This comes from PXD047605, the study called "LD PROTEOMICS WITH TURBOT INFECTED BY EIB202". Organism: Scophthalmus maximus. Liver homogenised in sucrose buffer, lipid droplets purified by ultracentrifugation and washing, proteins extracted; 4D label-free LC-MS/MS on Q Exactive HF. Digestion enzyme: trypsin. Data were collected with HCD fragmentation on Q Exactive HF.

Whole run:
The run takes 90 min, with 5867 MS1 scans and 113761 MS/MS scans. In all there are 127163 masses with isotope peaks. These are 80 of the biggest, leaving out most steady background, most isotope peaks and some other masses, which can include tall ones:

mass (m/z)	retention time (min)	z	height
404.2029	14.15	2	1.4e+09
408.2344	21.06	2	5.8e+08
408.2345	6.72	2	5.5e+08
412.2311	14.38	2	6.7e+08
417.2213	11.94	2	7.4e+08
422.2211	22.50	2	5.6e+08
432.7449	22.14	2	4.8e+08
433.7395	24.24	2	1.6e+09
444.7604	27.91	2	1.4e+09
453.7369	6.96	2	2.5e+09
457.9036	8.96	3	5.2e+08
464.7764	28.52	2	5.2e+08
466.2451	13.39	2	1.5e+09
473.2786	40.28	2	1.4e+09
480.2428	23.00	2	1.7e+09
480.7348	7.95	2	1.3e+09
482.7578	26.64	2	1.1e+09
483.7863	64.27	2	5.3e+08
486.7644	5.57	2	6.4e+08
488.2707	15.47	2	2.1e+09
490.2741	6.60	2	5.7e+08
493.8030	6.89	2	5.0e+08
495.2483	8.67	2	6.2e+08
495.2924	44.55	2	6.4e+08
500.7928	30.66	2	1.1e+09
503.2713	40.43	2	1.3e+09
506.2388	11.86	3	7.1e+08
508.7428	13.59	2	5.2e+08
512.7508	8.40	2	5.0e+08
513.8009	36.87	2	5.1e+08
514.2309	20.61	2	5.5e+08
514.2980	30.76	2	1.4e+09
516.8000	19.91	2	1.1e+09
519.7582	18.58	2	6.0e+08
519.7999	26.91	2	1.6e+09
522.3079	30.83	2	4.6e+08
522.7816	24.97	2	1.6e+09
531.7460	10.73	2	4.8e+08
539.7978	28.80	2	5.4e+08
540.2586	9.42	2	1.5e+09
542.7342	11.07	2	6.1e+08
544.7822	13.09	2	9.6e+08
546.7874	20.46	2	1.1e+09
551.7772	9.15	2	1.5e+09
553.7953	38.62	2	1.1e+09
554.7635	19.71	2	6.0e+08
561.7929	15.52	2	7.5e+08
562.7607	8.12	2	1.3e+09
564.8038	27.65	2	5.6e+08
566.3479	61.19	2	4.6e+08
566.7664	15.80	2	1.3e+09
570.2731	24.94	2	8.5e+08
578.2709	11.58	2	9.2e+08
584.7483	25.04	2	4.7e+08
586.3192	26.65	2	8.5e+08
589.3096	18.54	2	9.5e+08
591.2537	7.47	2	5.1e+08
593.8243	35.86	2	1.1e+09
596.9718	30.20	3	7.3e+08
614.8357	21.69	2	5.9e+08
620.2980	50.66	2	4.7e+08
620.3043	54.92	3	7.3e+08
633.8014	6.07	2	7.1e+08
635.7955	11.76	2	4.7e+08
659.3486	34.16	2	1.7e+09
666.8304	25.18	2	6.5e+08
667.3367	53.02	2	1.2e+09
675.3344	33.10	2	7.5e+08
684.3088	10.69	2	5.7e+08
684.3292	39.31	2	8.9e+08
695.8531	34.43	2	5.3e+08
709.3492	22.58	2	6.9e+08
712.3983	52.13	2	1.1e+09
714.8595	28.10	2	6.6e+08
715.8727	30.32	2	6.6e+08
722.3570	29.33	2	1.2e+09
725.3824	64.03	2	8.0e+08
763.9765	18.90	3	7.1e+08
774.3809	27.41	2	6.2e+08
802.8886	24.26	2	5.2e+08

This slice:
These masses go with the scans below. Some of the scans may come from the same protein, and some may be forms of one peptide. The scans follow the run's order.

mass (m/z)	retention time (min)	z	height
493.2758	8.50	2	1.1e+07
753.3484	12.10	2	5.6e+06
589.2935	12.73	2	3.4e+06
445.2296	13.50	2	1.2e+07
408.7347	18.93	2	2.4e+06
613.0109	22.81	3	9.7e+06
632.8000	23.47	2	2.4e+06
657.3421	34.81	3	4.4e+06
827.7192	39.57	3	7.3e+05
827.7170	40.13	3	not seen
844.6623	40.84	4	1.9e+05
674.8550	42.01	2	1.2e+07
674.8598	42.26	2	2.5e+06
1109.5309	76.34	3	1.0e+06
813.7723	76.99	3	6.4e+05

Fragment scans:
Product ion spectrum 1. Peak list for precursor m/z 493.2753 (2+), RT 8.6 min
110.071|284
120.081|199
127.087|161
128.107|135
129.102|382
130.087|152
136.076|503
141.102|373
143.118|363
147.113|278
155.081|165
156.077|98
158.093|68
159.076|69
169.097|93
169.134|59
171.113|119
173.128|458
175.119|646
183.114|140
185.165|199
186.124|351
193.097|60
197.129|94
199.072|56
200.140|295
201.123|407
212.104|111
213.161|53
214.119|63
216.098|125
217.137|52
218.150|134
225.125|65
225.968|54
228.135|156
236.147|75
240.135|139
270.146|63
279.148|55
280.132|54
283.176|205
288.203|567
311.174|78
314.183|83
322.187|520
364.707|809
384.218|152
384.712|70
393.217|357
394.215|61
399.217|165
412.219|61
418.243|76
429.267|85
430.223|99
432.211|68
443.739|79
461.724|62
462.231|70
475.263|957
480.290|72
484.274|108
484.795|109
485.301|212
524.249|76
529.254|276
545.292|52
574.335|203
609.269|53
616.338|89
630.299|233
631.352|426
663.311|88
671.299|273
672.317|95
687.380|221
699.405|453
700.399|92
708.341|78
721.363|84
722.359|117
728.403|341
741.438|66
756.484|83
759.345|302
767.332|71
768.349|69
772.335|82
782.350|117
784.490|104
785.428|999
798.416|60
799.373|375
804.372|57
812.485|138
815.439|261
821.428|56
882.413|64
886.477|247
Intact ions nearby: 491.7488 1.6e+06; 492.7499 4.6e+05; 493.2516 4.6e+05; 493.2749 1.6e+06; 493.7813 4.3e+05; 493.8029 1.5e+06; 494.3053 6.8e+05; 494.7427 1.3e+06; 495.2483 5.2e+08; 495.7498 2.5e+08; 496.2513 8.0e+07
Proposed peptide: VTGPGVGSGVR (very high, 99%)
Protein: Putative filamin-B-like (SMAX5B_001091, A0A2U9BEA5)
Fragment ions: 175.119 is y1; 418.243 is y4; 475.263 is y5; 574.335 is y6; 631.352 is y7; 728.403 is y8; 364.707 is y8(2+); 785.428 is y9; 393.217 is y9(2+); 886.477 is y10; 443.739 is y10(2+); 201.123 is b2; 412.219 is b5; 158.093 is y1-17; 314.183 is y3-17; 183.114 is b2-18; 240.135 is b3-18; 173.128 is a2; 484.274 is precursor-18(2+); 212.104 is internal GPG; 214.119 is internal GVG; 311.174 is internal GPGV

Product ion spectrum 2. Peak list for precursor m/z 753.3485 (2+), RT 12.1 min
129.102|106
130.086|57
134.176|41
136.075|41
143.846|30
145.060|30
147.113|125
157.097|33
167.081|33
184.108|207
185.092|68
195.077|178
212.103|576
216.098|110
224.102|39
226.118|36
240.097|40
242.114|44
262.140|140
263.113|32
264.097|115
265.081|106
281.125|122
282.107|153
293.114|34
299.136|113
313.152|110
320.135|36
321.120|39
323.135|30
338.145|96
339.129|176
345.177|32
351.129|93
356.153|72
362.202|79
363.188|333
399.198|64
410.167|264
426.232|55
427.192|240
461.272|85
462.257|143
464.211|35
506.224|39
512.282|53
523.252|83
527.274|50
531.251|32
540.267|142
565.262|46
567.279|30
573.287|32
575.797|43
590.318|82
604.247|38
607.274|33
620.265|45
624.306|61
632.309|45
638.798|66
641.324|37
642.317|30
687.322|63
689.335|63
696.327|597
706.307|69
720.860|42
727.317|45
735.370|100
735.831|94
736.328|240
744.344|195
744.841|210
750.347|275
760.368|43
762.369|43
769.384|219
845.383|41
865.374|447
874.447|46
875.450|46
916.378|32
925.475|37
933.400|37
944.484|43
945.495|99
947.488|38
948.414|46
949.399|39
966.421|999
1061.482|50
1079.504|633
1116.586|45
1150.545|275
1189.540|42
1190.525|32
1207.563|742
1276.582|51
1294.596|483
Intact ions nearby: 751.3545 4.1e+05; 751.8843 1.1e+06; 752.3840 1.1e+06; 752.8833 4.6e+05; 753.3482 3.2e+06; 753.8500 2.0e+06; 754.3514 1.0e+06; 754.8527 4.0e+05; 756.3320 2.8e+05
Proposed peptide: NPSGALTDC(cam)QVTDK (very high, 99%)
Protein: Putative filamin-B-like (SMAX5B_001091, A0A2U9BEA5)
Fragment ions: 147.113 is y1; 262.140 is y2; 363.188 is y3; 462.257 is y4; 590.318 is y5; 750.347 is y6; 865.374 is y7; 966.421 is y8; 1079.504 is y9; 1150.545 is y10; 1207.563 is y11; 1294.596 is y12; 696.327 is y13(2+); 212.103 is b2; 299.136 is b3; 356.153 is b4; 427.192 is b5; 641.324 is b7; 916.378 is b9; 129.102 is y1-18; 130.086 is y1-17; 345.177 is y3-18; 573.287 is y5-17; 948.414 is y8-18; 949.399 is y8-17; 531.251 is y9-18(2+); 1190.525 is y11-17; 1276.582 is y12-18; 638.798 is y12-18(2+); 687.322 is y13-18(2+); 195.077 is b2-17; 281.125 is b3-18; 282.107 is b3-17; 338.145 is b4-18; 339.129 is b4-17; 410.167 is b5-17; 523.252 is b6-17; 624.306 is b7-17; 184.108 is a2; 399.198 is a5; 744.344 is precursor-18(2+); 744.841 is precursor-17(2+); 145.060 is internal SG; 157.097 is internal PS-28; 167.081 is internal PS-18; 185.092 is internal PS; 216.098 is internal SGA; 224.102 is internal PSG-18; 242.114 is internal PSG; 313.152 is internal PSGA; 426.232 is internal PSGAL

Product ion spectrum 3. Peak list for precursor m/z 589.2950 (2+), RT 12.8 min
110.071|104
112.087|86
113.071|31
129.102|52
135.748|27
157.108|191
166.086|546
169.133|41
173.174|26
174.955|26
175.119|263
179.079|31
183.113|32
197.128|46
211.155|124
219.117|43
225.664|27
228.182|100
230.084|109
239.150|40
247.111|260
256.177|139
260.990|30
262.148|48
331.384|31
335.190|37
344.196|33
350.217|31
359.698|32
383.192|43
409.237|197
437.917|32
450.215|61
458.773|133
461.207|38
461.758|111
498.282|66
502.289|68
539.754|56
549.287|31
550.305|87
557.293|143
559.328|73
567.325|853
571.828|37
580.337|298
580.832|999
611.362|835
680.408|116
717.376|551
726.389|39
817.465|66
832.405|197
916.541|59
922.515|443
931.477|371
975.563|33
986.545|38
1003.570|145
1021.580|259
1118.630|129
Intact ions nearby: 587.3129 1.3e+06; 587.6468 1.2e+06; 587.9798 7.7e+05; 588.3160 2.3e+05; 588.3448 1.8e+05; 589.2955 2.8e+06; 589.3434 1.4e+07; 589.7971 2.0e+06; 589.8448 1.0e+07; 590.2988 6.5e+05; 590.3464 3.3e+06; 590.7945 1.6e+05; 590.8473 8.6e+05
Proposed peptide: VM(ox)VDPAVDTSK (very high, 99%)
Protein: Putative filamin-B-like (SMAX5B_001091, A0A2U9BEA5)
Fragment ions: 335.190 is y3; 450.215 is y4; 549.287 is y5; 717.376 is y7; 832.405 is y8; 931.477 is y9; 539.754 is y10(2+); 247.111 is b2; 461.207 is b4; 129.102 is y1-18; 183.113 is b2-64; 219.117 is a2; 557.293 is precursor-64(2+)
Further peaks fit a co-eluting peptide: RVPVDIHVSR, charge 2, m/z 589.34; its peaks: 175.119 is y1; 256.177 is b2; 567.325 is b5; 611.362 is y5; 680.408 is b6; 726.389 is y6; 817.465 is b7; 916.541 is b8; 922.515 is y8; 1003.570 is b9; 1021.580 is y9

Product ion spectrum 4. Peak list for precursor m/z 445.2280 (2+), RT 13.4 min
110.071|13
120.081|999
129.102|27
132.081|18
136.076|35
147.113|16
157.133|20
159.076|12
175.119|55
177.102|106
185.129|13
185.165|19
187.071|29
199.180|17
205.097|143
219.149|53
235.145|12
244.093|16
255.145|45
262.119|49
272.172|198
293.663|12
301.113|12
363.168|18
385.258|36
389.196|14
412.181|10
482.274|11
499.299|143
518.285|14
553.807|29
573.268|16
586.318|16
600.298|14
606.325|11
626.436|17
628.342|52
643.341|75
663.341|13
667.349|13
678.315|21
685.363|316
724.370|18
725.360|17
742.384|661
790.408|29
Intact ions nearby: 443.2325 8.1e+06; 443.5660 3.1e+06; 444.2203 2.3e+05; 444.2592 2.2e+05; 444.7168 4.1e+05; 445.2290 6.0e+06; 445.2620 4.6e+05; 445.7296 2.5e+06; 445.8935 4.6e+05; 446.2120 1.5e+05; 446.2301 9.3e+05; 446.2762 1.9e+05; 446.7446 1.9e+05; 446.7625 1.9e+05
Proposed peptide: FGGENIPR (very high, 99%)
Protein: Putative filamin-B-like (SMAX5B_001091, A0A2U9BEA5)
Fragment ions: 175.119 is y1; 272.172 is y2; 385.258 is y3; 499.299 is y4; 628.342 is y5; 685.363 is y6; 742.384 is y7; 205.097 is b2; 262.119 is b3; 255.145 is y2-17; 482.274 is y4-17; 667.349 is y6-18; 724.370 is y7-18; 725.360 is y7-17; 177.102 is a2; 159.076 is internal GE-28; 187.071 is internal GE; 244.093 is internal EN; 301.113 is internal GEN; 120.081 is imm. F

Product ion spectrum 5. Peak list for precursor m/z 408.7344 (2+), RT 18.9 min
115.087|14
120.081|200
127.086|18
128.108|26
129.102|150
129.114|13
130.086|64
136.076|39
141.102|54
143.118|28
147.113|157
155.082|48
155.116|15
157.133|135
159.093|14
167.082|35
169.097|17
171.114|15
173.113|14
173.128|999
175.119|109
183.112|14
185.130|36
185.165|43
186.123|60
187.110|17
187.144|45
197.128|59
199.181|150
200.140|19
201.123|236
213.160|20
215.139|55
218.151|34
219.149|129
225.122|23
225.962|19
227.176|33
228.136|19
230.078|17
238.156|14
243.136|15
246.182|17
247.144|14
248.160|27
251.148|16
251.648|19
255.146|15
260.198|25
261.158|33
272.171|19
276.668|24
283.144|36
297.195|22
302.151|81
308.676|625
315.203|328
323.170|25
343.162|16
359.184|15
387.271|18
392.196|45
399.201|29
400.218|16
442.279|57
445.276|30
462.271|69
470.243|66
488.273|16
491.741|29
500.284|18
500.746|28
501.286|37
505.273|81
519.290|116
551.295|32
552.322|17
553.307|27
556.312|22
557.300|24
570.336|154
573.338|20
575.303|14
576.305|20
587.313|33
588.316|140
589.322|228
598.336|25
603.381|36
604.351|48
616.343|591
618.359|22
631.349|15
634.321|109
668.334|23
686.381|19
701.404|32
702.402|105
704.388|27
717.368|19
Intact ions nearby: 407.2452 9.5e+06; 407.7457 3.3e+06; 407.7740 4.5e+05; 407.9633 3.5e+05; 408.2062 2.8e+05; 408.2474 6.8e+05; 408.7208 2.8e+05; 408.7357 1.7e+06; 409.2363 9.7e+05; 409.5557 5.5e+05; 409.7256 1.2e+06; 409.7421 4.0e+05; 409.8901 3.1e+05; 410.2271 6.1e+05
Proposed peptide: TVPGFPAK (high, 95%)
Protein: Putative filamin-B-like (SMAX5B_001091, A0A2U9BEA5)
Fragment ions: 147.113 is y1; 218.151 is y2; 315.203 is y3; 462.271 is y4; 519.290 is y5; 616.343 is y6; 308.676 is y6(2+); 201.123 is b2; 129.102 is y1-18; 130.086 is y1-17; 200.140 is y2-18; 297.195 is y3-18; 183.112 is b2-18; 173.128 is a2; 400.218 is precursor-17(2+); 127.086 is internal PG-28; 141.102 is internal PA-28; 155.082 is internal PG; 169.097 is internal PA; 197.128 is internal VP; 302.151 is internal PGF; 399.201 is internal PGFP; 470.243 is internal PGFPA; 120.081 is imm. F

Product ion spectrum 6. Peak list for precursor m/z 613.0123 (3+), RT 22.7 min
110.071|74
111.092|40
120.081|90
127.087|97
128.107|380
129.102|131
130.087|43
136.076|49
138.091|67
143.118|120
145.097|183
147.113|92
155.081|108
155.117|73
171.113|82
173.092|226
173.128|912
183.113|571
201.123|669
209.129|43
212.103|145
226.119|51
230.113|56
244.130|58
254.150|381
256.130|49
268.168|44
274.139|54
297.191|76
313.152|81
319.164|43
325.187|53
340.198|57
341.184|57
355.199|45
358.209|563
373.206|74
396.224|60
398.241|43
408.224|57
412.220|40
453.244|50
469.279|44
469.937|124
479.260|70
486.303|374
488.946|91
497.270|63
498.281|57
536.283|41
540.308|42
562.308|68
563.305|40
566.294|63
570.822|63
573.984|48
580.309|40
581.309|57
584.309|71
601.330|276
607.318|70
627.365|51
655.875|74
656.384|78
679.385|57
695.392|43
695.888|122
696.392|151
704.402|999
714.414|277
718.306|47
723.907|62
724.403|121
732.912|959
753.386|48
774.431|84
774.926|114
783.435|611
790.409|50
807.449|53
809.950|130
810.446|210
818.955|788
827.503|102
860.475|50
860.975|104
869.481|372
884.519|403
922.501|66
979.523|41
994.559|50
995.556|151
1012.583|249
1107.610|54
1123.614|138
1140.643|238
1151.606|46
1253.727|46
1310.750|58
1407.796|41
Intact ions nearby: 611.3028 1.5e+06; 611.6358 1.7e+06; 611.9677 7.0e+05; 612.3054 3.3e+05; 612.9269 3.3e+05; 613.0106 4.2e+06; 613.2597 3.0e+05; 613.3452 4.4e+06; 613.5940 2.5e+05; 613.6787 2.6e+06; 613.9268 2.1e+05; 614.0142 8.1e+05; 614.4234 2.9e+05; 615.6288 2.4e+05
Proposed peptide: VTATGPGLQQGLIDKPNK (very high, 99%)
Protein: Putative filamin-B-like (SMAX5B_001091, A0A2U9BEA5)
Fragment ions: 147.113 is y1; 358.209 is y3; 486.303 is y4; 601.330 is y5; 714.414 is y6; 827.503 is y7; 884.519 is y8; 1012.583 is y9; 1140.643 is y10; 570.822 is y10(2+); 1253.727 is y11; 627.365 is y11(2+); 1310.750 is y12; 655.875 is y12(2+); 1407.796 is y13; 704.402 is y13(2+); 732.912 is y14(2+); 783.435 is y15(2+); 818.955 is y16(2+); 869.481 is y17(2+); 201.123 is b2; 373.206 is b4; 584.309 is b7; 1123.614 is b12; 129.102 is y1-18; 130.087 is y1-17; 244.130 is y2-17; 340.198 is y3-18; 341.184 is y3-17; 469.279 is y4-17; 995.556 is y9-17; 498.281 is y9-17(2+); 562.308 is y10-17(2+); 695.392 is y13-18(2+); 695.888 is y13-17(2+); 723.907 is y14-18(2+); 724.403 is y14-17(2+); 774.431 is y15-18(2+); 774.926 is y15-17(2+); 809.950 is y16-18(2+); 810.446 is y16-17(2+); 860.475 is y17-18(2+); 183.113 is b2-18; 254.150 is b3-18; 355.199 is b4-18; 412.220 is b5-18; 566.294 is b7-18; 173.128 is a2; 127.087 is internal GP-28; 143.118 is internal GL-28; 145.097 is internal TA-28; 155.081 is internal GP; 171.113 is internal GL; 173.092 is internal TA; 212.103 is internal PN; 230.113 is internal ATG; 256.130 is internal TGP; 268.168 is internal PGL; 274.139 is internal TAT; 313.152 is internal TGPG; 325.187 is internal GPGL; 396.224 is internal PGLQ; 696.392 is y13-17(2+) M+1

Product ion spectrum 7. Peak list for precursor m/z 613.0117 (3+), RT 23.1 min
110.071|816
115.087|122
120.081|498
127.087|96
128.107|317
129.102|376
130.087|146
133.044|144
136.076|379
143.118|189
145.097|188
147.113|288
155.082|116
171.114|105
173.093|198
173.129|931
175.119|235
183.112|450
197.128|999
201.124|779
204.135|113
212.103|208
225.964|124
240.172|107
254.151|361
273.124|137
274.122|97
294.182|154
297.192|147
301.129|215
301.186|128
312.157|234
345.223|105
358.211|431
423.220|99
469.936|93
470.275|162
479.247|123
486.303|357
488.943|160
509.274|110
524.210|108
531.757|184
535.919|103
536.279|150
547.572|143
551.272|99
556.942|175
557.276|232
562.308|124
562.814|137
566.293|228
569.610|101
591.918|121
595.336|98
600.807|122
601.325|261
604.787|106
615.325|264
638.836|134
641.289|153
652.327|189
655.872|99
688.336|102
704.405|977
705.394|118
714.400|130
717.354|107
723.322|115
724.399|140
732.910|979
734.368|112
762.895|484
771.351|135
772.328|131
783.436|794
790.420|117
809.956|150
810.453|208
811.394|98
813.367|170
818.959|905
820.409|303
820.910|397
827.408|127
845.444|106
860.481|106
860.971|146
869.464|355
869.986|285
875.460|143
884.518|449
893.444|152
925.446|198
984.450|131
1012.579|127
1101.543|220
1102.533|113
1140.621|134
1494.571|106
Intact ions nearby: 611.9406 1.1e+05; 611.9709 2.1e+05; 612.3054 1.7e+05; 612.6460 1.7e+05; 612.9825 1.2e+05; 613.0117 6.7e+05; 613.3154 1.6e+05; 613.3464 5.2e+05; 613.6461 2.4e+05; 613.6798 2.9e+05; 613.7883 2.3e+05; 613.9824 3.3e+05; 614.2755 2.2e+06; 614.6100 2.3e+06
Same precursor as scan 6 and at about the same time. The peaks in common include scan 6's y9, y10, y12(2+), y13(2+), y14(2+), y15(2+), y16(2+) and y17(2+).
Proposed peptide: VTATGPGLQQGLIDKPNK (very high, 99%)
Protein: Putative filamin-B-like (SMAX5B_001091, A0A2U9BEA5)
Fragment ions: 147.113 is y1; 358.211 is y3; 486.303 is y4; 601.325 is y5; 884.518 is y8; 1012.579 is y9; 1140.621 is y10; 655.872 is y12(2+); 704.405 is y13(2+); 732.910 is y14(2+); 783.436 is y15(2+); 818.959 is y16(2+); 869.464 is y17(2+); 201.124 is b2; 129.102 is y1-18; 130.087 is y1-17; 562.308 is y10-17(2+); 724.399 is y14-17(2+); 809.956 is y16-18(2+); 810.453 is y16-17(2+); 860.481 is y17-18(2+); 860.971 is y17-17(2+); 183.112 is b2-18; 254.151 is b3-18; 509.274 is b6-18; 566.293 is b7-18; 173.129 is a2; 127.087 is internal GP-28; 143.118 is internal GL-28; 145.097 is internal TA-28; 155.082 is internal GP; 171.114 is internal GL; 173.093 is internal TA; 212.103 is internal PN; 562.814 is y10-17(2+) M+1

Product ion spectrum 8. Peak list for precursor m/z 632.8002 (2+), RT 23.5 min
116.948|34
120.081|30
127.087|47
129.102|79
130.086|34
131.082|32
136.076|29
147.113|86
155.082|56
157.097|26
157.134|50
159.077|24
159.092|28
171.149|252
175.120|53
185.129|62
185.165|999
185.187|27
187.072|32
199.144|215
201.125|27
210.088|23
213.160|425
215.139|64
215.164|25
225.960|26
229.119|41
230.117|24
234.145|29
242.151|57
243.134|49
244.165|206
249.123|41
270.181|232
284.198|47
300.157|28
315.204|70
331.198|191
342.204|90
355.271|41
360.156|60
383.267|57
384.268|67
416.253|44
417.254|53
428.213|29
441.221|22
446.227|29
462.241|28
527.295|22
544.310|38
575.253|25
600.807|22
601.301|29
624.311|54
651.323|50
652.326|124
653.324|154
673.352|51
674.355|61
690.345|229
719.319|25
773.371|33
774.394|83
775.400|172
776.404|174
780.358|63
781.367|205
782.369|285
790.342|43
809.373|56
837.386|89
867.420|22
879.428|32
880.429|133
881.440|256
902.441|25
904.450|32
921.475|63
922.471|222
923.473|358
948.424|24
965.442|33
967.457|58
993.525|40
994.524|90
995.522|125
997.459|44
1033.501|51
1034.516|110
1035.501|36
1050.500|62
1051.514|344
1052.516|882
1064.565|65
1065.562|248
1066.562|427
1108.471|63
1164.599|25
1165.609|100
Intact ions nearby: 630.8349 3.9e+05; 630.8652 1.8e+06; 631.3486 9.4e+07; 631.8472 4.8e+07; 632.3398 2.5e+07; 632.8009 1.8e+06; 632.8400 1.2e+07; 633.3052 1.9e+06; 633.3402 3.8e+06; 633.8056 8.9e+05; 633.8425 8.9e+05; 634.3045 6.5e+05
Proposed peptide: ADIQM(ox)PFDPSK (high, 90%)
Protein: Putative filamin-B-like (SMAX5B_001091, A0A2U9BEA5)
Fragment ions: 147.113 is y1; 234.145 is y2; 331.198 is y3; 446.227 is y4; 690.345 is y6; 837.386 is y7; 965.442 is y8; 187.072 is b2; 300.157 is b3; 428.213 is b4; 575.253 is b5; 129.102 is y1-18; 130.086 is y1-17; 948.424 is y8-17; 967.457 is b9-64; 159.077 is a2; 120.081 is imm. F
Further peaks fit a co-eluting peptide: VVALVEGQQYR, charge 2, m/z 631.35; its peaks: 175.120 is y1; 199.144 is b2; 270.181 is b3; 383.267 is b4; 651.323 is y5; 879.428 is y7

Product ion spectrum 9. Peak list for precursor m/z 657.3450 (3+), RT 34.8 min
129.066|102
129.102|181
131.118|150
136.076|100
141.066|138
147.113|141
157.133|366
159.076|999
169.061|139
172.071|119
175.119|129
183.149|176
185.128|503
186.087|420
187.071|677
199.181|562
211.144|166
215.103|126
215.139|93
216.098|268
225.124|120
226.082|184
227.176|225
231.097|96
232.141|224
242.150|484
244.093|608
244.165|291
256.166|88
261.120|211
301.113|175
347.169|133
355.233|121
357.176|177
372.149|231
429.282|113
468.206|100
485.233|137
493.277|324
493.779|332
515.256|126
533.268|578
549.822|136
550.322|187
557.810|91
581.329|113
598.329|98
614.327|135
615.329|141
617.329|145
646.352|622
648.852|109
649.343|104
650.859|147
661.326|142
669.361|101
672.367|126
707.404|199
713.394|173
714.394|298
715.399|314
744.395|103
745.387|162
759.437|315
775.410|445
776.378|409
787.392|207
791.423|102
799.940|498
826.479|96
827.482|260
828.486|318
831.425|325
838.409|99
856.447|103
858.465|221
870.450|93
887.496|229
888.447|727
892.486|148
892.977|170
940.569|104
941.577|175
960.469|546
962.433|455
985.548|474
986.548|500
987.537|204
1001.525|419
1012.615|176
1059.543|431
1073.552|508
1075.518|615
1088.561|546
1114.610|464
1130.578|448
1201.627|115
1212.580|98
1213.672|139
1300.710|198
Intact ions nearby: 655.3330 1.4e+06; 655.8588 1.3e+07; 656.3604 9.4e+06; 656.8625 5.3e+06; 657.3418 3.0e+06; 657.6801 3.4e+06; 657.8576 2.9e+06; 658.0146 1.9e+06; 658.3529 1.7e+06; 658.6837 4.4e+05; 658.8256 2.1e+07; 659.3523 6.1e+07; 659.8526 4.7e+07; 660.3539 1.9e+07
Proposed peptide: DAGQGQLSVLITDQDGKPK (very high, 99%)
Protein: Putative filamin-B-like (SMAX5B_001091, A0A2U9BEA5)
Fragment ions: 147.113 is y1; 244.165 is y2; 429.282 is y4; 672.367 is y6; 787.392 is y7; 888.447 is y8; 1001.525 is y9; 1114.610 is y10; 557.810 is y10(2+); 1213.672 is y11; 1300.710 is y12; 650.859 is y12(2+); 707.404 is y13(2+); 799.940 is y15(2+); 892.486 is y17(2+); 187.071 is b2; 244.093 is b3; 372.149 is b4; 129.102 is y1-18; 355.233 is y3-17; 791.423 is y15-17(2+); 169.061 is b2-18; 226.082 is b3-18; 838.409 is b9-18; 159.076 is a2; 216.098 is a3
Further peaks fit a co-eluting peptide: NGEALIVVPNER, charge 2, m/z 655.86; its peaks: 172.071 is b2; 175.119 is y1; 301.113 is b3; 485.233 is b5; 515.256 is y4; 614.327 is y5; 713.394 is y6; 826.479 is y7

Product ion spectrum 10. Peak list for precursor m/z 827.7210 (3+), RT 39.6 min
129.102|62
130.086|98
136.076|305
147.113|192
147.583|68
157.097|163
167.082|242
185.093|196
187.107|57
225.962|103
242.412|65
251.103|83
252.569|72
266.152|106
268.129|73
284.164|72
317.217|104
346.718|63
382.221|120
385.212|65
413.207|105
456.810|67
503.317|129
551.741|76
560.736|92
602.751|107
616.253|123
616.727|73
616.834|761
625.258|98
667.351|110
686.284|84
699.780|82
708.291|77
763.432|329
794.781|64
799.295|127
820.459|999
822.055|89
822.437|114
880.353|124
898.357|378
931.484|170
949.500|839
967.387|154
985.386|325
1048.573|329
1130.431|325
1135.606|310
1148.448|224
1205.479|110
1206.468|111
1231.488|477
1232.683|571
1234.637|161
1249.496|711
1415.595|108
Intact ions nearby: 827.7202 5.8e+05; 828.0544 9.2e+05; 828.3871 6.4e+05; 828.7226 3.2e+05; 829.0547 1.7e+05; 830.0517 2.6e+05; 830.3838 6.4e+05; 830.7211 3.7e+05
Proposed peptide: DN(deam)GDGTHTVSYTPSVEGPYSVAVK (high, 90%)
Protein: Putative filamin-B-like (SMAX5B_001091, A0A2U9BEA5)
Fragment ions: 147.113 is y1; 317.217 is y3; 503.317 is y5; 763.432 is y7; 382.221 is y7(2+); 820.459 is y8; 949.500 is y9; 1048.573 is y10; 1135.606 is y11; 616.834 is y12(2+); 667.351 is y13(2+); 799.295 is b8; 898.357 is b9; 985.386 is b10; 1148.448 is b11; 1249.496 is b12; 625.258 is b12(2+); 129.102 is y1-18; 130.086 is y1-17; 931.484 is y9-18; 880.353 is b9-18; 967.387 is b10-18; 1130.431 is b11-18; 1231.488 is b12-18; 616.253 is b12-18(2+); 616.727 is b12-17(2+); 1415.595 is b14-18; 708.291 is b14-18(2+); 822.055 is precursor-17(3+); 157.097 is internal PS-28; 167.082 is internal PS-18; 185.093 is internal PS; 187.107 is internal VS; 251.103 is internal SY; 266.152 is internal PSV-18; 284.164 is internal PSV; 385.212 is internal TPSV; 413.207 is internal PSVE; 136.076 is imm. Y

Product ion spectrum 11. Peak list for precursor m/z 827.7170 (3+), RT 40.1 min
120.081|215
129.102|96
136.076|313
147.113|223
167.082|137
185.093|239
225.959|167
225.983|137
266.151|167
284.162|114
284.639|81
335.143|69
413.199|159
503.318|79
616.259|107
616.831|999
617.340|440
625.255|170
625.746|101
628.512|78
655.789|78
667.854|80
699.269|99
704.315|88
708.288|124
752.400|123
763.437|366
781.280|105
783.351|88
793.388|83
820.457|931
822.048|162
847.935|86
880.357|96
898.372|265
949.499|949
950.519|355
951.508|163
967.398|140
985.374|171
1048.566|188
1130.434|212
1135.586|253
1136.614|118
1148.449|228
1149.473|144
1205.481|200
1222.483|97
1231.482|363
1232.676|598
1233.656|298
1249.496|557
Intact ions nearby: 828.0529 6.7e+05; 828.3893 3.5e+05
The same precursor as scan 10. The peaks in common include scan 10's b12(2+), y1, y5, y7, y8, y9, y10 and y12(2+).
Proposed peptide: DN(deam)GDGTHTVSYTPSVEGPYSVAVK (high, 85%)
Protein: Putative filamin-B-like (SMAX5B_001091, A0A2U9BEA5)
Fragment ions: 147.113 is y1; 503.318 is y5; 763.437 is y7; 820.457 is y8; 949.499 is y9; 1048.566 is y10; 616.831 is y12(2+); 1148.449 is b11; 1249.496 is b12; 625.255 is b12(2+); 129.102 is y1-18; 781.280 is b8-18; 1130.434 is b11-18; 1231.482 is b12-18; 708.288 is b14-18(2+); 822.048 is precursor-17(3+); 167.082 is internal PS-18; 185.093 is internal PS; 266.151 is internal PSV-18; 284.162 is internal PSV; 136.076 is imm. Y

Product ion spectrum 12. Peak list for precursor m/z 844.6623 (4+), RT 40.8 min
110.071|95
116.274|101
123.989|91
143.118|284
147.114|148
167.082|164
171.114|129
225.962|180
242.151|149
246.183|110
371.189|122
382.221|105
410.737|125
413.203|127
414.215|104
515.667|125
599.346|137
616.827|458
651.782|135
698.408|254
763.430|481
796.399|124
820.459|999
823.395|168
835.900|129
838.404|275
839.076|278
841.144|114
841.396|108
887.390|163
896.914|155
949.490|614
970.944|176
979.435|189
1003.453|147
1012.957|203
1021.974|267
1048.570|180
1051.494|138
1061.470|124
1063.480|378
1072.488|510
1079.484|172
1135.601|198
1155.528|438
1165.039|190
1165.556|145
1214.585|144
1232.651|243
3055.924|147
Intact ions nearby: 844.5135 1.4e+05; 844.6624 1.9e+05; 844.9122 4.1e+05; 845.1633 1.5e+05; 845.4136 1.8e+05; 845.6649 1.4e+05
Compared with scan 10, this peptide measures about 894.48 Da heavier. Shared peaks include that scan's y1, y7, y7(2+), y8, y9, y10, y11 and y12(2+). Moved by the same mass, divided by the ion's charge: that scan's b12(2+) to 1072.488 (b21(2+) here).
Proposed peptide: GLAEPAEVKDN(deam)GDGTHTVSYTPSVEGPYSVAVK (moderate, 70%)
Protein: Putative filamin-B-like (SMAX5B_001091, A0A2U9BEA5), if the peptide is right
Fragment ions: 147.114 is y1; 246.183 is y2; 763.430 is y7; 382.221 is y7(2+); 820.459 is y8; 410.737 is y8(2+); 949.490 is y9; 1048.570 is y10; 1135.601 is y11; 1232.651 is y12; 616.827 is y12(2+); 171.114 is b2; 242.151 is b3; 371.189 is b4; 896.914 is b18(2+); 1021.974 is b20(2+); 1072.488 is b21(2+); 1165.556 is b12-17; 1012.957 is b20-18(2+); 1063.480 is b21-18(2+); 1155.528 is b23-18(2+); 143.118 is a2; 413.203 is internal PSVE; 110.071 is imm. H

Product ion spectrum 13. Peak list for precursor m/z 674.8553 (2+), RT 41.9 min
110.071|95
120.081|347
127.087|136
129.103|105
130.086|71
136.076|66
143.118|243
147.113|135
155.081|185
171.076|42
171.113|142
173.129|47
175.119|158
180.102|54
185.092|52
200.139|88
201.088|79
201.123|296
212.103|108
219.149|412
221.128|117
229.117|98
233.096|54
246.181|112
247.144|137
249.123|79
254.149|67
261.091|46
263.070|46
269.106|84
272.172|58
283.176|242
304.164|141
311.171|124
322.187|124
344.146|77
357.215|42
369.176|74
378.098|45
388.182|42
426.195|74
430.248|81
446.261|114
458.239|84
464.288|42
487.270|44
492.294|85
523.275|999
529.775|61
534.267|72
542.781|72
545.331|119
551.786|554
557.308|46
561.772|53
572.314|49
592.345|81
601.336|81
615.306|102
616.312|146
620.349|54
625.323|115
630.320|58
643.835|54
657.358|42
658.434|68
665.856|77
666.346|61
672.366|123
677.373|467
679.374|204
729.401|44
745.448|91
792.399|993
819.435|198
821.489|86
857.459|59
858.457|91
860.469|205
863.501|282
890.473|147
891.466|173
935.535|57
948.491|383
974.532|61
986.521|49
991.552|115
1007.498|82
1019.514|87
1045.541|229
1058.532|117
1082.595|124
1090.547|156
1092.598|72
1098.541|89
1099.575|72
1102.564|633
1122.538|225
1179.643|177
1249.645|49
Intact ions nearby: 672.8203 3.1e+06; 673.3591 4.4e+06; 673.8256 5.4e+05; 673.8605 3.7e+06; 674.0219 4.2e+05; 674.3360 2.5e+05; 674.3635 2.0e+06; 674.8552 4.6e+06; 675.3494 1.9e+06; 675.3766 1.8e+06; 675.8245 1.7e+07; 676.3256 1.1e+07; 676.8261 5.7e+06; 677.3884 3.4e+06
Proposed peptide: VFGPGVDGQAVFR (very high, 99%)
Protein: Putative filamin-B-like (SMAX5B_001091, A0A2U9BEA5)
Fragment ions: 175.119 is y1; 322.187 is y2; 492.294 is y4; 620.349 is y5; 677.373 is y6; 792.399 is y7; 891.466 is y8; 948.491 is y9; 1045.541 is y10; 523.275 is y10(2+); 1102.564 is y11; 551.786 is y11(2+); 625.323 is y12(2+); 247.144 is b2; 304.164 is b3; 458.239 is b5; 557.308 is b6; 542.781 is y11-18(2+); 616.312 is y12-18(2+); 219.149 is a2; 430.248 is a5; 666.346 is precursor-17(2+); 127.087 is internal GP-28; 155.081 is internal GP; 212.103 is internal GPG; 254.149 is internal PGV; 311.171 is internal GPGV; 369.176 is internal PGVD; 426.195 is internal PGVDG; 120.081 is imm. F
Further peaks fit a co-eluting peptide: AVSTQALSGAGFLK, charge 2, m/z 675.38; its peaks: 147.113 is y1; 171.113 is b2; 464.288 is y4; 592.345 is y6; 679.374 is y7; 863.501 is y9; 991.552 is y10; 1090.547 is b12; 1092.598 is y11; 1179.643 is y12

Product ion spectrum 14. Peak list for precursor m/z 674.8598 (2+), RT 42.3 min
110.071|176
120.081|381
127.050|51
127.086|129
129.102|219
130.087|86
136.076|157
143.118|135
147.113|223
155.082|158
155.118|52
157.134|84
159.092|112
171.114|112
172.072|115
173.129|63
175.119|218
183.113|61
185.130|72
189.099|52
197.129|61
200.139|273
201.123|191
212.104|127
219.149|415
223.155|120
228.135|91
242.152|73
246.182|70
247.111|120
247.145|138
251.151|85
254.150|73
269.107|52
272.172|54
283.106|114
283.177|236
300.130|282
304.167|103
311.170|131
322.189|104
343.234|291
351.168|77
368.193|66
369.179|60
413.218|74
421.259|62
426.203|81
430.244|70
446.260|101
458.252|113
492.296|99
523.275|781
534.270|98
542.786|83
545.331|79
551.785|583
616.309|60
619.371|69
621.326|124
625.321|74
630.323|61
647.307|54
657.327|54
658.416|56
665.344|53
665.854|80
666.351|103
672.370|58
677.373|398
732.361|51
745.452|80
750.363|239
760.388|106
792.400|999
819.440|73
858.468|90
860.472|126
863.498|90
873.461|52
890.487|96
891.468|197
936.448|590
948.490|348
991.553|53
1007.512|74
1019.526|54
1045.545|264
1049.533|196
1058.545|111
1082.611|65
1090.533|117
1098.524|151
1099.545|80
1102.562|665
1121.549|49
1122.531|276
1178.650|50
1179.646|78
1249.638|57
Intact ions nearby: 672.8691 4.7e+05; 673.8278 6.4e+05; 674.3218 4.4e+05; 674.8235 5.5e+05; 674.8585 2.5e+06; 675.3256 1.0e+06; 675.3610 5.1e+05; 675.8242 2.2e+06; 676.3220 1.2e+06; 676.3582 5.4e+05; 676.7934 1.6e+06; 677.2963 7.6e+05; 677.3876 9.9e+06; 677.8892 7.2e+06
The same precursor as scan 13 and at about the same time. Recurring here: scan 13's y7, y8, y9, y10, y10(2+), y11, y11(2+) and y12(2+).
Proposed peptide: VFGPGVDGQAVFR (high, 90%)
Protein: Putative filamin-B-like (SMAX5B_001091, A0A2U9BEA5)
Fragment ions: 175.119 is y1; 322.189 is y2; 421.259 is y3; 492.296 is y4; 677.373 is y6; 792.400 is y7; 891.468 is y8; 948.490 is y9; 1045.545 is y10; 523.275 is y10(2+); 1102.562 is y11; 551.785 is y11(2+); 1249.638 is y12; 625.321 is y12(2+); 247.145 is b2; 304.167 is b3; 873.461 is y8-18; 542.786 is y11-18(2+); 616.309 is y12-18(2+); 219.149 is a2; 665.854 is precursor-18(2+); 666.351 is precursor-17(2+); 127.086 is internal GP-28; 143.118 is internal AV-28; 155.082 is internal GP; 171.114 is internal AV; 212.104 is internal GPG; 254.150 is internal PGV; 311.170 is internal GPGV; 369.179 is internal PGVD; 120.081 is imm. F
Further peaks fit a co-eluting peptide: GNQLWEYDPVK, charge 2, m/z 674.83; its peaks: 147.113 is y1; 172.072 is b2; 246.182 is y2; 300.130 is b3; 343.234 is y3; 413.218 is b4; 621.326 is y5; 750.363 is y6; 936.448 is y7; 1049.533 is y8

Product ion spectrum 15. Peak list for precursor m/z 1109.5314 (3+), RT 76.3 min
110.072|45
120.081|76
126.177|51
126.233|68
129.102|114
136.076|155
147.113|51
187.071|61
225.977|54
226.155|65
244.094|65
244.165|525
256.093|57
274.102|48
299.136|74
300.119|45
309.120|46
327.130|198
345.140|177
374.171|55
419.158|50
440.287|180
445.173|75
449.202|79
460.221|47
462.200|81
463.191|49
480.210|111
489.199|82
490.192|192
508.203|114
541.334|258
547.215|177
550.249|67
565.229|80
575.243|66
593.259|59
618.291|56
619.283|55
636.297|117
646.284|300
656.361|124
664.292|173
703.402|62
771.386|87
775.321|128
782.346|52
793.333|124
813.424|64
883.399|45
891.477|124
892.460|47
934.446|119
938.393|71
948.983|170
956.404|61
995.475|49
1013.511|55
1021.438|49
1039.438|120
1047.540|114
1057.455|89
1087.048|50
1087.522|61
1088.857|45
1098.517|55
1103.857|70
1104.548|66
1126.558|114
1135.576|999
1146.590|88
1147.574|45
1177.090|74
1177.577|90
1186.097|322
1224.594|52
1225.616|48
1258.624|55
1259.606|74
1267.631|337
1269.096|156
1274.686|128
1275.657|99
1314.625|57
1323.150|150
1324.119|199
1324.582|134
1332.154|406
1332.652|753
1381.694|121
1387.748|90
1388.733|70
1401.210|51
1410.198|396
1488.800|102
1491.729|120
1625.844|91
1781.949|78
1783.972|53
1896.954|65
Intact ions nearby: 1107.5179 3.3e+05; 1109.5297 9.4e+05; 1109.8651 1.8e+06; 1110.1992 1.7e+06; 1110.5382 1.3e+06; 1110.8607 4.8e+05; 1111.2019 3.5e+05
Proposed peptide: ADGTYGVEYTPFEN(deam)GVHTIQVLYDDTPVPK (very high, 99%)
Protein: Putative filamin-B-like (SMAX5B_001091, A0A2U9BEA5)
Fragment ions: 147.113 is y1; 244.165 is y2; 440.287 is y4; 541.334 is y5; 656.361 is y6; 771.386 is y7; 934.446 is y8; 1047.540 is y9; 1146.590 is y10; 1274.686 is y11; 1387.748 is y12; 1488.800 is y13; 1625.844 is y14; 813.424 is y14(2+); 1781.949 is y16; 891.477 is y16(2+); 1896.954 is y17; 948.983 is y17(2+); 1013.511 is y18(2+); 1087.048 is y19(2+); 1135.576 is y20(2+); 1186.097 is y21(2+); 1267.631 is y22(2+); 1332.154 is y23(2+); 1381.694 is y24(2+); 1410.198 is y25(2+); 1491.729 is y26(2+); 187.071 is b2; 244.094 is b3; 345.140 is b4; 508.203 is b5; 565.229 is b6; 664.292 is b7; 793.333 is b8; 956.404 is b9; 1057.455 is b10; 129.102 is y1-18; 226.155 is y2-18; 1126.558 is y20-18(2+); 1177.090 is y21-18(2+); 1177.577 is y21-17(2+); 1258.624 is y22-18(2+); 1323.150 is y23-18(2+); 1401.210 is y25-18(2+); 327.130 is b4-18; 490.192 is b5-18; 547.215 is b6-18; 646.284 is b7-18; 775.321 is b8-18; 938.393 is b9-18; 1039.438 is b10-18; 480.210 is a5; 636.297 is a7; 1103.857 is precursor-17(3+); 256.093 is internal DGT-18; 274.102 is internal DGT; 374.171 is internal PFE; 449.202 is internal YGVE; 489.199 is internal PFEN(deam); 110.072 is imm. H; 120.081 is imm. F; 136.076 is imm. Y; 1332.652 is y23(2+) M+1

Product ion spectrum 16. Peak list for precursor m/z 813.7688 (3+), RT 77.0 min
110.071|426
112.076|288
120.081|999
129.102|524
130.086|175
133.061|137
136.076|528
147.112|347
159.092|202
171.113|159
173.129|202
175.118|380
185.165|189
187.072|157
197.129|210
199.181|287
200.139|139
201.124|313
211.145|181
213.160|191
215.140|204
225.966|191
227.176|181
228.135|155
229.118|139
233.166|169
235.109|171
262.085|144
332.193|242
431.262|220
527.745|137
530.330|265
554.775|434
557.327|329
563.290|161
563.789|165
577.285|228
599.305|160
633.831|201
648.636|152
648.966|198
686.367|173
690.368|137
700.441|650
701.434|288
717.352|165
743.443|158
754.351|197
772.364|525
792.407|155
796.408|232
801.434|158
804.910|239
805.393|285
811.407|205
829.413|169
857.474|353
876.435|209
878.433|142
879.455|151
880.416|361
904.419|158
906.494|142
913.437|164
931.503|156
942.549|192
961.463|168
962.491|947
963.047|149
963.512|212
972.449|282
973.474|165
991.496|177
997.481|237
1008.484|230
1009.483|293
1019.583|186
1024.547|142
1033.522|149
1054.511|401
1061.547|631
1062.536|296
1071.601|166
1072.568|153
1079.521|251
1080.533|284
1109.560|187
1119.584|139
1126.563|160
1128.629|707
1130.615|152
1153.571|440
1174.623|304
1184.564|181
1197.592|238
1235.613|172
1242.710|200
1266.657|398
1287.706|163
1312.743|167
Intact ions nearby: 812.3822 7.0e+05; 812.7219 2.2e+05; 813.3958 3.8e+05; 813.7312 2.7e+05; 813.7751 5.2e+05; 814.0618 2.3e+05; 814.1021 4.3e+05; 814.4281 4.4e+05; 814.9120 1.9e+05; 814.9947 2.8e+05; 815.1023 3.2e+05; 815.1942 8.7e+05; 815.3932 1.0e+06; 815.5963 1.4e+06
Proposed peptide: C(cam)TVTGPGVGPTVAIGEELGLVVNAK via the M+1 peak (very high, 99%)
Protein: Putative filamin-B-like (SMAX5B_001091, A0A2U9BEA5)
Fragment ions: 147.112 is y1; 332.193 is y3; 431.262 is y4; 530.330 is y5; 700.441 is y7; 942.549 is y9; 1071.601 is y10; 1128.629 is y11; 1312.743 is y13; 262.085 is b2; 772.364 is b8; 1126.563 is b12; 1197.592 is b13; 129.102 is y1-18; 130.086 is y1-17; 200.139 is y2-18; 201.124 is y2-17; 1130.615 is y24-18(2+); 754.351 is b8-18; 1009.483 is b11-18

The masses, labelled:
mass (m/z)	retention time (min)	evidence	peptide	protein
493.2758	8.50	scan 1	VTGPGVGSGVR	Putative filamin-B-like (A0A2U9BEA5)
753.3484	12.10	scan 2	NPSGALTDC(cam)QVTDK	Putative filamin-B-like (A0A2U9BEA5)
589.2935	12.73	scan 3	VM(ox)VDPAVDTSK	Putative filamin-B-like (A0A2U9BEA5)
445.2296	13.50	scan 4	FGGENIPR	Putative filamin-B-like (A0A2U9BEA5)
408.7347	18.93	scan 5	TVPGFPAK	Putative filamin-B-like (A0A2U9BEA5)
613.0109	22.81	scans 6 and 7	VTATGPGLQQGLIDKPNK	Putative filamin-B-like (A0A2U9BEA5)
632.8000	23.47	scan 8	ADIQM(ox)PFDPSK	Putative filamin-B-like (A0A2U9BEA5)
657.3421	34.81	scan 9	DAGQGQLSVLITDQDGKPK	Putative filamin-B-like (A0A2U9BEA5)
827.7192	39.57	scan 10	DN(deam)GDGTHTVSYTPSVEGPYSVAVK	Putative filamin-B-like (A0A2U9BEA5)
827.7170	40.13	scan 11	DN(deam)GDGTHTVSYTPSVEGPYSVAVK	Putative filamin-B-like (A0A2U9BEA5)
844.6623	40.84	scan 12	GLAEPAEVKDN(deam)GDGTHTVSYTPSVEGPYSVAVK (uncertain)	Putative filamin-B-like (A0A2U9BEA5), if the peptide is right
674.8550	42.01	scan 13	VFGPGVDGQAVFR	Putative filamin-B-like (A0A2U9BEA5)
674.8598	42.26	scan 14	VFGPGVDGQAVFR	Putative filamin-B-like (A0A2U9BEA5)
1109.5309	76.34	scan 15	ADGTYGVEYTPFEN(deam)GVHTIQVLYDDTPVPK	Putative filamin-B-like (A0A2U9BEA5)
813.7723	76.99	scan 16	C(cam)TVTGPGVGPTVAIGEELGLVVNAK via the M+1 peak	Putative filamin-B-like (A0A2U9BEA5)

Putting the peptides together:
- Scans 1, 2, 3, 4, 5, 6, 7, 8, 9, 10, 11, 13, 14, 15 and 16: 12 peptides of Putative filamin-B-like (SMAX5B_001091, A0A2U9BEA5). These scans cover residues 1119-1129, 1218-1236, 1239-1251, 1278-1321, 1337-1354, 1432-1442, 1479-1502, 1551-1569, 1622-1646 and 1695-1702 of its 2574 residues. Scan 12 may belong here too.